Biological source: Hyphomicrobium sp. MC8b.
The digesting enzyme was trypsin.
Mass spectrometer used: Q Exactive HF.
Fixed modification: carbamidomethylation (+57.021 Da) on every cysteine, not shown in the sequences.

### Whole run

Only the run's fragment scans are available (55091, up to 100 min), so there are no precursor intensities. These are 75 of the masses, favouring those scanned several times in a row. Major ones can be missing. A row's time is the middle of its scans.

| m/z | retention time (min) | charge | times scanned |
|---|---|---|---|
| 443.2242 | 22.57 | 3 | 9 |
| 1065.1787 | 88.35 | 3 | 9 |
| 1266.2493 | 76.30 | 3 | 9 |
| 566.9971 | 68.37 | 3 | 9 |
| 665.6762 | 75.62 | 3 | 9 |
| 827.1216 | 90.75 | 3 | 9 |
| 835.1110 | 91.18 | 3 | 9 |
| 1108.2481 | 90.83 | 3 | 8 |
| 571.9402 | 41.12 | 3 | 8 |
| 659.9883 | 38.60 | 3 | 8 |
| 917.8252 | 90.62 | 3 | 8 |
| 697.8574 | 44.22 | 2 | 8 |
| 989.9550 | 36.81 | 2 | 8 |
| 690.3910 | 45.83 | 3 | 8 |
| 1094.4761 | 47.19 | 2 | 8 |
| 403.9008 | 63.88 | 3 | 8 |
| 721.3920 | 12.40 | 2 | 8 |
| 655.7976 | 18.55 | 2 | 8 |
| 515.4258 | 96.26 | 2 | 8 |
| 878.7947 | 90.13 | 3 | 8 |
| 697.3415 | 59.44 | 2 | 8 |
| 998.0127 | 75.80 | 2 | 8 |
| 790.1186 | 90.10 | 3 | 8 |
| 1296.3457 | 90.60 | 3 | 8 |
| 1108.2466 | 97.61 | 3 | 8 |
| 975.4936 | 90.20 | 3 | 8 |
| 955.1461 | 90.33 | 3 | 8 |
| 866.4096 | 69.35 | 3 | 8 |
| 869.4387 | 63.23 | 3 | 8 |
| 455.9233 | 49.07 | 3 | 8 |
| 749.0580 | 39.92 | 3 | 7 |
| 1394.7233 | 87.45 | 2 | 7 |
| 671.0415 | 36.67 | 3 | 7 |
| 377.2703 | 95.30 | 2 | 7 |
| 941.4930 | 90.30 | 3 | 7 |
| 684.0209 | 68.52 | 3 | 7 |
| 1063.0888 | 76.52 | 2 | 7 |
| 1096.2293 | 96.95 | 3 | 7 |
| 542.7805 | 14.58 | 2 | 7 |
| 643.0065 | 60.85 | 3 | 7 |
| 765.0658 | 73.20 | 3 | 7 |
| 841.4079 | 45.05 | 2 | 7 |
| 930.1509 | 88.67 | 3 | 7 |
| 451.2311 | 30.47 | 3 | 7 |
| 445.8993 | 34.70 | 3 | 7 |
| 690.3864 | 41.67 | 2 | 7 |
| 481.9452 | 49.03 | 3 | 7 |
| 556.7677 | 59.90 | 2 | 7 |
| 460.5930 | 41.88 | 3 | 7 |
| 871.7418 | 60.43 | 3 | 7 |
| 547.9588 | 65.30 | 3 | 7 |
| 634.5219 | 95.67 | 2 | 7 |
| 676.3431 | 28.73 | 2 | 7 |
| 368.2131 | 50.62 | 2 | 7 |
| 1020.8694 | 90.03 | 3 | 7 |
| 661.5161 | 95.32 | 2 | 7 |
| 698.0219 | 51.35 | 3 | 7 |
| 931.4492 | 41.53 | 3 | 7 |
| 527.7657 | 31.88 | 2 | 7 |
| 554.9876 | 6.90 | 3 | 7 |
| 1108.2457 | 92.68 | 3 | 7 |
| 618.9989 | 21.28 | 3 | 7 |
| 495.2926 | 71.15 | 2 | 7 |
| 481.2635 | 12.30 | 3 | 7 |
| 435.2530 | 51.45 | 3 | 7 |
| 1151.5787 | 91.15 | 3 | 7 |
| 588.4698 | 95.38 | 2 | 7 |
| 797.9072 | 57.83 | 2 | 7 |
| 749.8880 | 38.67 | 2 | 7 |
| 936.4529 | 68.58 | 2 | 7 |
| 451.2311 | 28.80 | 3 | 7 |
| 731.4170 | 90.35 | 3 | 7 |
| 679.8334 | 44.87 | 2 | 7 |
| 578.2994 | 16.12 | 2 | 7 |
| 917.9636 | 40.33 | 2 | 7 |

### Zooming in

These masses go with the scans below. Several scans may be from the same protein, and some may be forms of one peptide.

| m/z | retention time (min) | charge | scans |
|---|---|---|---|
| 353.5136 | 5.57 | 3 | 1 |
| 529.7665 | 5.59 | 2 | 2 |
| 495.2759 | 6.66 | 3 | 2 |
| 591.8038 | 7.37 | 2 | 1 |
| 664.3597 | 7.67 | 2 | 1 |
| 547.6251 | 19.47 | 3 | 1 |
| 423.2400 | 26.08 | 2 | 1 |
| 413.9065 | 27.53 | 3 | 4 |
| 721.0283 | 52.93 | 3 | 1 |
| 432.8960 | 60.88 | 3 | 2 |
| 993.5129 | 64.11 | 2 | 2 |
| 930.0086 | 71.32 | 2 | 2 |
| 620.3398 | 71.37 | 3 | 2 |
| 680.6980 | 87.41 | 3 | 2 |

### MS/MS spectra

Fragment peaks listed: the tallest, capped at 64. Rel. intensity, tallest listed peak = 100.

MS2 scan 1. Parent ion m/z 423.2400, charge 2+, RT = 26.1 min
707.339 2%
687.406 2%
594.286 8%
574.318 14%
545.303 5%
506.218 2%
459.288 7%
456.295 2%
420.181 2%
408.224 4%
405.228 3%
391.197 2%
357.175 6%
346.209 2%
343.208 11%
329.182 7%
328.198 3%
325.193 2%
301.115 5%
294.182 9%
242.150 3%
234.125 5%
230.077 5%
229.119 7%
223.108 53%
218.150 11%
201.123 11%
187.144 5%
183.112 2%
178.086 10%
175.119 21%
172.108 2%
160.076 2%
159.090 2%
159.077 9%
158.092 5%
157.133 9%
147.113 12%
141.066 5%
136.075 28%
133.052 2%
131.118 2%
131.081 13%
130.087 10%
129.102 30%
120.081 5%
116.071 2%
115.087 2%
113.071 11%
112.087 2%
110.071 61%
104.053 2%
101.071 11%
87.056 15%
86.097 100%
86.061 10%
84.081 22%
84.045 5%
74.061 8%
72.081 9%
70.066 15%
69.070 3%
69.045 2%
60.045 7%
Peak identities: y1 +K (147.113), y2 +A (218.150), y3 +Q (346.209), y4 +L (459.288), y5 +D (574.318), y6 +I (687.406), b2 +GT (159.077), y1-H2O (129.102), y1-NH3 (130.087), y2-NH3 (201.123), y3-H2O (328.198), y3-NH3 (329.182), b2-H2O (141.066), a2 (131.081), internal DLQ (357.175), imm T (74.061), imm Q-NH3 (84.045), imm K-NH3 (84.081), imm L/I (86.097), imm Q (101.071)
Peptide: GTIDLQAK [0.95]

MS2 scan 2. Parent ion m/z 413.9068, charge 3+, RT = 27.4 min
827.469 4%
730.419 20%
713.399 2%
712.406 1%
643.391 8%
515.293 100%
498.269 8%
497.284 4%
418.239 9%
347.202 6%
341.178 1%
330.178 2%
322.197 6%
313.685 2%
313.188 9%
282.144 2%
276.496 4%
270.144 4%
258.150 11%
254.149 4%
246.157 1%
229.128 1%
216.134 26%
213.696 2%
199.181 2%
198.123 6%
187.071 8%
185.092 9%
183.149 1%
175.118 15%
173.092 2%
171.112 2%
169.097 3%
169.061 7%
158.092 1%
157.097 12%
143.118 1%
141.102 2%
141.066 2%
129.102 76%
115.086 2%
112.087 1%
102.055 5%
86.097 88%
Peak identities: y1 +R (175.118), y2 +A (246.157), y3 +T (347.202), y4 +A (418.239), y5 +P (515.293), y5 2+ (258.150), y6 +K (643.391), y6 2+ (322.197), y7 +S (730.419), y8 +P (827.469), b2 +EG (187.071), y1-NH3 (158.092), y2-NH3 (229.128), y3-NH3 (330.178), y5-H2O (497.284), y5-NH3 (498.269), y6-H2O 2+ (313.188), y6-NH3 2+ (313.685), y7-H2O (712.406), y7-NH3 (713.399), b2-H2O (169.061), b3-H2O (282.144), a1 (102.055), internal PA-CO (141.102), internal GL-CO (143.118), internal PS-CO (157.097), internal PA (169.097), internal GL (171.112), internal AT (173.092), internal PS (185.092), internal SK-H2O (198.123), internal SK (216.134), internal PAT (270.144), internal PATA (341.178), imm L/I (86.097), imm R-NH3 (112.087)
Peptide: EGLLPSKPATAR [0.99]

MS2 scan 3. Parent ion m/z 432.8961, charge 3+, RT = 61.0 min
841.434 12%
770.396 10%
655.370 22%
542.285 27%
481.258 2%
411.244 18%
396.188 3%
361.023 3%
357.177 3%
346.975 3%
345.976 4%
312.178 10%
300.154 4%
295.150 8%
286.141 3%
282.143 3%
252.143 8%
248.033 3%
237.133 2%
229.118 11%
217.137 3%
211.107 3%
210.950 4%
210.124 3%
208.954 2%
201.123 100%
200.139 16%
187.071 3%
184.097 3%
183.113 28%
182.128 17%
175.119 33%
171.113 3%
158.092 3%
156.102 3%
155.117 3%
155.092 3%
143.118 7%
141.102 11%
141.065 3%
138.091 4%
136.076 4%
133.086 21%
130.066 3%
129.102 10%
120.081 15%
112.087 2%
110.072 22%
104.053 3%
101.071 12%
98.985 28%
Peak identities: y1 +R (175.119), y2 +H (312.178), y3 +V (411.244), y4 +M (542.285), y5 +I (655.370), y6 +D (770.396), y7 +A (841.434), b2 +DL (229.118), b3 +Q (357.177), y1-NH3 (158.092), y2-NH3 (295.150), b2-H2O (211.107), a2 (201.123), internal VA-CO (143.118), internal VA (171.113), internal AD (187.071), internal VH (237.133), internal VAD (286.141), internal ADI (300.154), internal IMVH (481.258), imm Q (101.071), imm M (104.053), imm H (110.072), imm R-NH3 (112.087)
Peptide: DLQVADIMVHR [0.99]

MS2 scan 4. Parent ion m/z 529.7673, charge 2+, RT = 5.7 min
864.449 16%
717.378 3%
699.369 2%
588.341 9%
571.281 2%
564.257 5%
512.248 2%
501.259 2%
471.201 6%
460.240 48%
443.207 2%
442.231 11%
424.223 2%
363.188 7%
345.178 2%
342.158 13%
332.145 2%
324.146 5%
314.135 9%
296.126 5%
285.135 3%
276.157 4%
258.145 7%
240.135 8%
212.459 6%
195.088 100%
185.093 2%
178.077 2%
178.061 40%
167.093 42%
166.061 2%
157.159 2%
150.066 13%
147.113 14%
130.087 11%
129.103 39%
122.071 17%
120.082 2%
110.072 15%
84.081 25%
Peak identities: y1 +K (147.113), y2 +E (276.157), y3 +S (363.188), y4 +P (460.240), y5 +K (588.341), y6 +E (717.378), y7 +F (864.449), y8 2+ +H (501.259), b2 +GH (195.088), b3 +F (342.158), b4 +E (471.201), y1-H2O (129.103), y1-NH3 (130.087), y2-H2O (258.145), y3-H2O (345.178), y4-H2O (442.231), y6-H2O (699.369), b3-H2O (324.146), a2 (167.093), a4 (443.207), internal PS (185.093), internal HF (285.135), internal PSE-H2O (296.126), internal PSE (314.135), imm K-NH3 (84.081), imm H (110.072), imm F (120.082)
Peptide: GHFEKPSEK [0.99]

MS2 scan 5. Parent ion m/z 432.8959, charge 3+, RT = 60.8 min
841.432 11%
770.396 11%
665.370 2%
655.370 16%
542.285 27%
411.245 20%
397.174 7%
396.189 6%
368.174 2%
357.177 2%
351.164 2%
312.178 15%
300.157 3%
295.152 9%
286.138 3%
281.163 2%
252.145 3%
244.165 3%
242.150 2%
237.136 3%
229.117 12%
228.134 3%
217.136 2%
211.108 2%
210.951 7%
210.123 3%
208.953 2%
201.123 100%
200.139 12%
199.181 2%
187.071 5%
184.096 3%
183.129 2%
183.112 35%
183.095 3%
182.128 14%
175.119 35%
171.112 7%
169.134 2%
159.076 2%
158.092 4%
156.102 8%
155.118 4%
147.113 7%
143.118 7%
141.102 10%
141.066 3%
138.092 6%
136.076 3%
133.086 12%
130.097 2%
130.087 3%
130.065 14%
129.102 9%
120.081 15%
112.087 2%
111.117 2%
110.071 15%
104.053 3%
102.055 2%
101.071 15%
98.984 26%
The same precursor as scan 3 and at about the same time. Shared peaks include scan 3's b3, y1, y2, y3, y4, y5, y6 and y7.
Peak identities: y1 +R (175.119), y2 +H (312.178), y3 +V (411.245), y4 +M (542.285), y5 +I (655.370), y6 +D (770.396), y7 +A (841.432), b2 +DL (229.117), b3 +Q (357.177), y1-NH3 (158.092), y2-NH3 (295.152), b2-H2O (211.108), a2 (201.123), internal VA-CO (143.118), internal AD-CO (159.076), internal VA (171.112), internal AD (187.071), internal QV-CO (200.139), internal QV (228.134), internal VH (237.136), internal LQ (242.150), internal VAD (286.138), internal ADI (300.157), internal MVH (368.174), imm Q (101.071), imm M (104.053), imm H (110.071), imm R-NH3 (112.087)
Peptide: DLQVADIMVHR [0.99]

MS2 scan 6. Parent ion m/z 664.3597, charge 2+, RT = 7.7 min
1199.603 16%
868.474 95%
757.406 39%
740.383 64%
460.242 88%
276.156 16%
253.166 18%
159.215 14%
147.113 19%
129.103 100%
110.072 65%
Against scan 4, the neutral mass is about 269.18 Da heavier. Shared peaks include that scan's y1, y2 and y4. Shifted by that mass: scan 4's b4 to 740.383 (b6 here).
Peak identities: y1 +K (147.113), y2 +E (276.156), y4 +PS (460.242), b6 (740.383), b7 +K (868.474), y1-H2O (129.103), b2-NH3 (253.166), imm H (110.072)
Peptide: LRGHFEKPSEK [0.90]

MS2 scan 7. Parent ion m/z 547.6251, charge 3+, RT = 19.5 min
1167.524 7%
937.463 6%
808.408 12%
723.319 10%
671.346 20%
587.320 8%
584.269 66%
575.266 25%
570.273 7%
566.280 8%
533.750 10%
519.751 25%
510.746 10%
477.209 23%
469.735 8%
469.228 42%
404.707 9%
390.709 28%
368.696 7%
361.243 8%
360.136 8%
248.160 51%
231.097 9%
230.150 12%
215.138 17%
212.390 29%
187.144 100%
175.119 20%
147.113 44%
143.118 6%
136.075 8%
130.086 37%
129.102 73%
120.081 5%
Peak identities: y1 +K (147.113), y2 +T (248.160), y3 +I (361.243), b2 +TI (215.138), b6 (671.346), b7 +H (808.408), b7 2+ (404.707), b8 +E (937.463), b8 2+ (469.228), b9 2+ +T (519.751), b10 +E (1167.524), b10 2+ (584.269), y1-H2O (129.102), y1-NH3 (130.086), y2-H2O (230.150), b9-H2O 2+ (510.746), b10-H2O 2+ (575.266), a2 (187.144), internal ET (231.097)
Peptide: TIDRQGHETEIITK [0.99]

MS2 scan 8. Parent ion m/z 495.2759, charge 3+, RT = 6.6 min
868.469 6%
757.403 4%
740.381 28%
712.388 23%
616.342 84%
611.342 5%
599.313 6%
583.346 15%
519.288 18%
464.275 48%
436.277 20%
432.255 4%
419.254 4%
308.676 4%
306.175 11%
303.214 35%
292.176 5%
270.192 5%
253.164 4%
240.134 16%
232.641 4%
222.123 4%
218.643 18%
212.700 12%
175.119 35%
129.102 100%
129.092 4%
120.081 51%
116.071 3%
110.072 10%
Compared with scan 6, the neutral mass is about 156.10 Da heavier. Shared peaks include scan 6's b6 and b7. Shifted by that mass: that scan's y1 to 303.214 (y2 here), y2 to 432.255 (y3 here), y4 to 616.342 (y5 here).
Peak identities: y1 +R (175.119), y2 +K (303.214), y3 +E (432.255), y4 +S (519.288), y5 +P (616.342), y5 2+ (308.676), b2 +LR (270.192), b4 +GH (464.275), b4 2+ (232.641), b5 +F (611.342), b5 2+ (306.175), b6 +E (740.381), b7 +K (868.469), y5-NH3 (599.313), b2-NH3 (253.164), a4 (436.277), a5 (583.346), a6 (712.388), imm H (110.072), imm F (120.081)
Peptide: LRGHFEKPSEKR [0.99]

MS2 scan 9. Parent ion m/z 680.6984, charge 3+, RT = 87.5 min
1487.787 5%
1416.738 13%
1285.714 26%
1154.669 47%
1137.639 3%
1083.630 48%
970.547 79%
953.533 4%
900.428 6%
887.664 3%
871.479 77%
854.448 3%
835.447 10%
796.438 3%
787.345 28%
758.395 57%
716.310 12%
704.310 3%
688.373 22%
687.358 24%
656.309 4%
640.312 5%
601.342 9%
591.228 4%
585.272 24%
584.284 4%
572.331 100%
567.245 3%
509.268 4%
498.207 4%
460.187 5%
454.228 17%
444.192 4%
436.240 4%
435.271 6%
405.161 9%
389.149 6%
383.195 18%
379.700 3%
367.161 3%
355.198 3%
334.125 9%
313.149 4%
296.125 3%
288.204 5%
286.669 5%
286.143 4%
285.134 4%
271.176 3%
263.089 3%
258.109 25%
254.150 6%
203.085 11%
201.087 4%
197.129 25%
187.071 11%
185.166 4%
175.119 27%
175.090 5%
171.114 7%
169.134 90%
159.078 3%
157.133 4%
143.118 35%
Peak identities: y1 +R (175.119), y2 +L (288.204), y3 +F (435.271), y4 +H (572.331), y4 2+ (286.669), y5 +D (687.358), y6 +A (758.395), y6 2+ (379.700), y7 +L (871.479), y7 2+ (436.240), y8 +V (970.547), y9 +I (1083.630), y10 +A (1154.669), y11 +M (1285.714), y12 +M (1416.738), y13 +A (1487.787), b2 +AV (171.114), y2-NH3 (271.176), y7-NH3 (854.448), y10-NH3 (1137.639), a2 (143.118), internal GE-CO (159.078), internal VP-CO (169.134), internal AM-CO (175.090), internal GE (187.071), internal VP (197.129), internal EA (201.087), internal AM (203.085), internal PVG (254.150), internal GEA (258.109), internal MM (263.089), internal HF (285.134), internal AMM (334.125), internal PVGE (383.195), internal GEAM (389.149), internal AMMA (405.161), internal PVGEA (454.228), internal PVGEAM (585.272)
Peptide: AVPVGEAMMAIVLADHFLR [0.99]

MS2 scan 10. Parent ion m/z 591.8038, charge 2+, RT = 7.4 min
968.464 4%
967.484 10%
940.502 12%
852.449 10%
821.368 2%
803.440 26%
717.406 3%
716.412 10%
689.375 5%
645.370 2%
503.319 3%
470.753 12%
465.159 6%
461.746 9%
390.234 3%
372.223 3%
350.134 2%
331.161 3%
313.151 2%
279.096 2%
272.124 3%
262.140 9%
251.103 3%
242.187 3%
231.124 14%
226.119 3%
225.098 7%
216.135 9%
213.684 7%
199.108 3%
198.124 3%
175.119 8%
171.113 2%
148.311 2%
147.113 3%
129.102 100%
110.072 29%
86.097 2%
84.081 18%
Peak identities: nothing assigned
Peptide: no peptide assigned

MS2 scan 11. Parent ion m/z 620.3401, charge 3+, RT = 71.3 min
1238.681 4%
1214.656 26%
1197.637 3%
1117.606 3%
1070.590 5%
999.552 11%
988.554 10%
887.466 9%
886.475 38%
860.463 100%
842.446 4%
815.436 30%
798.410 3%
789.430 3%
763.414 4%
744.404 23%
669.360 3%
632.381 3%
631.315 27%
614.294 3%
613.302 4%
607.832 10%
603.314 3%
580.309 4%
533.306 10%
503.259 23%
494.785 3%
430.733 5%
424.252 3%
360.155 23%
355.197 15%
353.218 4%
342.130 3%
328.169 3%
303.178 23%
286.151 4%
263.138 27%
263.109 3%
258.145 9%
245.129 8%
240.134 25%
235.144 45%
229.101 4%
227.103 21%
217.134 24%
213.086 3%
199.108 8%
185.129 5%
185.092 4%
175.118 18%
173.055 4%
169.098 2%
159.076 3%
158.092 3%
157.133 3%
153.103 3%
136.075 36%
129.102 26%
Peak identities: y1 +R (175.118), y2 +Q (303.178), y4 +AE (503.259), y5 +Q (631.315), y6 +L (744.404), y7 +A (815.436), y8 +A (886.475), y9 +L (999.552), y10 +A (1070.590), y12 +PA (1238.681), b2 +YV (263.138), b8 (789.430), b9 +A (860.463), y1-NH3 (158.092), y2-NH3 (286.151), y5-H2O (613.302), y5-NH3 (614.294), y7-NH3 (798.410), b2-H2O (245.129), b6-H2O (603.314), b9-H2O (842.446), a2 (235.144), internal IA-CO (157.133), internal AS (159.076), internal PA (169.098), internal SP (185.092), internal IA (185.129), internal PAA (240.134), internal PAAL (353.218), internal PAALA (424.252), imm Y (136.075)
Peptide: YVIASSPAALAALQAEQR [0.99]

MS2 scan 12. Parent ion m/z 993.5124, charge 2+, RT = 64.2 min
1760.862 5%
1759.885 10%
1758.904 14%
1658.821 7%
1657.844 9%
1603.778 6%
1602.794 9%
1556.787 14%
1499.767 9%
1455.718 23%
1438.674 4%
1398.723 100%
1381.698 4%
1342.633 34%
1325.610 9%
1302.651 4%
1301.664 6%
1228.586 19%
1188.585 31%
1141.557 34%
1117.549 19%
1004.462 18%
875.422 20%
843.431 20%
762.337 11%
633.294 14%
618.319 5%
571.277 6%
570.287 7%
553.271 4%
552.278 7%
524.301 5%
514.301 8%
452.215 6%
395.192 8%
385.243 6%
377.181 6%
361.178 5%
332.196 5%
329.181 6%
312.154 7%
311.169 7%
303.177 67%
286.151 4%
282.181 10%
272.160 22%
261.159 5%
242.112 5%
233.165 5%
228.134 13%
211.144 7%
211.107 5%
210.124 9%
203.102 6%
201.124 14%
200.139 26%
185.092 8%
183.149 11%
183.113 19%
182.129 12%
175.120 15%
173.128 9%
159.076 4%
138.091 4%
Peak identities: y1 +R (175.120), y2 +Q (303.177), y5 +NTD (633.294), y6 +Q(+0.98) (762.337), y7 +I (875.422), y8 +E (1004.462), y9 +L (1117.549), y10 +A (1188.585), y11 +I (1301.664), y12 +P (1398.723), y13 +T (1499.767), y14 +G (1556.787), y15 +T (1657.844), b2 +QV (228.134), b3 +T (329.181), y2-NH3 (286.151), y12-NH3 (1381.698), b2-H2O (210.124), b2-NH3 (211.107), b3-H2O (311.169), b3-NH3 (312.154), b6-H2O (570.287), b6-NH3 (571.277), a2 (200.139), internal TG (159.076), internal VT-CO (173.128), internal VT-H2O (183.113), internal PI-CO (183.149), internal TT-H2O (185.092), internal VT (201.124), internal TT (203.102), internal PI (211.144), internal PIA (282.181)
Peptide: QVTTGTPIALEIQ(+0.98)NTDQR [0.98]

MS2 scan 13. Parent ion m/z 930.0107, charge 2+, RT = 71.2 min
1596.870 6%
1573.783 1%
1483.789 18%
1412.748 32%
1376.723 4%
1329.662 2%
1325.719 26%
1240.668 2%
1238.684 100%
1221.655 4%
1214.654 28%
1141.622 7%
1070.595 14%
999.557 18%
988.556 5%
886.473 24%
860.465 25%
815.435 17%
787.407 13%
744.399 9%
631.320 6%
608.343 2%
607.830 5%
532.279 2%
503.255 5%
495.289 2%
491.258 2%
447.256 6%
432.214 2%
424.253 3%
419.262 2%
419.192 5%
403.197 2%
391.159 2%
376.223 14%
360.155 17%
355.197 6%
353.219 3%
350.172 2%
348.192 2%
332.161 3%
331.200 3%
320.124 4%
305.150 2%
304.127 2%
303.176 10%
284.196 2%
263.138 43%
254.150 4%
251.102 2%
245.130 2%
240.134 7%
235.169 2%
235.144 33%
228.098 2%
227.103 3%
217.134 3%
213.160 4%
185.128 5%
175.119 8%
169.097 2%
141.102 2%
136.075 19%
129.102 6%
Same neutral mass as scan 11, at another charge and at about the same time. The peaks in common include scan 11's y4, y5, y6, y7, y8, y9, y10 and y12.
Peak identities: y1 +R (175.119), y2 +Q (303.176), y3 +E (432.214), y4 +A (503.255), y5 +Q (631.320), y6 +L (744.399), y7 +A (815.435), y8 +A (886.473), y9 +L (999.557), y10 +A (1070.595), y11 +A (1141.622), y12 +P (1238.684), y13 +S (1325.719), y14 +S (1412.748), y15 +A (1483.789), y16 +I (1596.870), b2 +YV (263.138), b3 +I (376.223), b4 +A (447.256), y12-NH3 (1221.655), b2-H2O (245.130), a2 (235.144), a4 (419.262), internal PA-CO (141.102), internal PA (169.097), internal IA (185.128), internal VI (213.160), internal PAA (240.134), internal VIA (284.196), internal PAAL (353.219), internal PAALA (424.253), internal PAALAA (495.289), imm Y (136.075)
Peptide: YVIASSPAALAALQAEQR [0.90]

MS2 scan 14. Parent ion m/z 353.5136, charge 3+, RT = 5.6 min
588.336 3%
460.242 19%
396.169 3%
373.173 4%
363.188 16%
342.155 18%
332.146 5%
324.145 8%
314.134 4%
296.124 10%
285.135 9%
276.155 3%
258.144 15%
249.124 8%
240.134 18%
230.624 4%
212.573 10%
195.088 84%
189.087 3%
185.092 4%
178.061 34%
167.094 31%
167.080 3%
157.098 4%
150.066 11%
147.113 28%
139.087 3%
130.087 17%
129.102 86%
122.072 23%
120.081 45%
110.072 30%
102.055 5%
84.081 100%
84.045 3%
The same neutral mass as scan 4, at another charge and at about the same time. Shared peaks include scan 4's b2, b3, y1, y2, y3, y4 and y5.
Peak identities: y1 +K (147.113), y2 +E (276.155), y3 +S (363.188), y4 +P (460.242), y4 2+ (230.624), y5 +K (588.336), b2 +GH (195.088), b3 +F (342.155), y1-H2O (129.102), y1-NH3 (130.087), y2-H2O (258.144), b3-H2O (324.145), a2 (167.094), internal PS-CO (157.098), internal PS (185.092), internal HF (285.135), internal PSE-H2O (296.124), internal PSE (314.134), imm E-H2O (84.045), imm K-NH3 (84.081), imm E (102.055), imm H (110.072), imm F (120.081)
Peptide: GHFEKPSEK [0.99]

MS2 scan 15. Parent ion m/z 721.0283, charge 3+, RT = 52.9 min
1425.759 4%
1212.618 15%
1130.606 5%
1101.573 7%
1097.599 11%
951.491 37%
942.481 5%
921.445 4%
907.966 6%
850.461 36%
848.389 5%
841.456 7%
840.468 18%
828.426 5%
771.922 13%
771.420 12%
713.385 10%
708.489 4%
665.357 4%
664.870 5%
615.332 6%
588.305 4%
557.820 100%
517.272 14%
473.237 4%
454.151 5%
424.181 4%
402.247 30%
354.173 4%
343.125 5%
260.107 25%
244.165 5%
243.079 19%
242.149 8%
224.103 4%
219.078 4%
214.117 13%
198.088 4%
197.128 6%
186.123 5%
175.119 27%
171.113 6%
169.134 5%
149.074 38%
Peak identities: y1 +R (175.119), y3 +LN (402.247), y4 +D (517.272), y10 2+ (557.820), y11 2+ +D (615.332), y12 2+ +V (664.870), y14 2+ +VN (771.420), y16 2+ +GT (850.461), y17 2+ +D (907.966), y18 2+ +S (951.491), b2 +MQ (260.107), y7-NH3 (840.468), y10-NH3 (1097.599), y13-NH3 (1425.759), y13-NH3 2+ (713.385), y16-H2O 2+ (841.456), y18-H2O 2+ (942.481), b2-NH3 (243.079), internal VA (171.113), internal VN-CO (186.123), internal VN (214.117), y14 2+ iso1 (771.922)
Peptide: MQSDGTVNVDGTVAIRDLNR [0.50] or MQSDGTVNVDGTVAIRDINR [0.50]
The I/L forms fit the peaks equally well.

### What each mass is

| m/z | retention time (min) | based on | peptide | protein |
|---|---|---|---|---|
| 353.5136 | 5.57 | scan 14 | GHFEKPSEK | rpsU |
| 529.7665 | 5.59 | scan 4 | GHFEKPSEK | rpsU |
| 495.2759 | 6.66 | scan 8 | LRGHFEKPSEKR | rpsU |
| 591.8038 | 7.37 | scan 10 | not assigned | - |
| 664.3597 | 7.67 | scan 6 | LRGHFEKPSEK | rpsU |
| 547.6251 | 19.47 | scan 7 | TIDRQGHETEIITK | aroC |
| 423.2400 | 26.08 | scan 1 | GTIDLQAK | Mg2+ and Co2+ transporter CorB, contains DUF21, CBS pair, and CorC-HlyC domains (A0A1I7NRV8) |
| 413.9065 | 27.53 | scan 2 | EGLLPSKPATAR | rpsU |
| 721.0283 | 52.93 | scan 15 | MQSDGTVNVDGTVAIRDLNR (I or L uncertain) | Mg2+ and Co2+ transporter CorB, contains DUF21, CBS pair, and CorC-HlyC domains (A0A1I7NRV8) |
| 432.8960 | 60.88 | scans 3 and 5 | DLQVADIMVHR | Mg2+ and Co2+ transporter CorB, contains DUF21, CBS pair, and CorC-HlyC domains (A0A1I7NRV8) |
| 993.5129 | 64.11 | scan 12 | QVTTGTPIALEIQ(+0.98)NTDQR | aroC |
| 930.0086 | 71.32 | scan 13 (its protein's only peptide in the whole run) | YVIASSPAALAALQAEQR | TIGR02300 family protein (A0A1I7MUX9) (rests on one peptide) |
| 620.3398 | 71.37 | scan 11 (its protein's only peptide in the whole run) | YVIASSPAALAALQAEQR | TIGR02300 family protein (A0A1I7MUX9) (rests on one peptide) |
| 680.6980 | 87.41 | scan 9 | AVPVGEAMMAIVLADHFLR | aroC |

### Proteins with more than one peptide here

- Scans 1, 3, 5 and 15: 3 peptides of Mg2+ and Co2+ transporter CorB, contains DUF21, CBS pair, and CorC-HlyC domains (SAMN04488557_3148, A0A1I7NRV8, Hyphomicrobium facile). These scans cover residues 173-180, 200-210 and 342-361 of its 435 residues.
- Scans 2, 4, 6, 8 and 14: 4 peptides of Small ribosomal subunit protein bS21 (rpsU, N0B9X2, Hyphomicrobium denitrificans). These scans cover residues 32-43 and 65-76 of its 111 residues.
- Scans 7, 9 and 12: 3 peptides of Chorismate synthase (aroC, A0A1I7NGQ9, Hyphomicrobium facile). These scans cover residues 79-96, 313-326 and 337-355 of its 362 residues.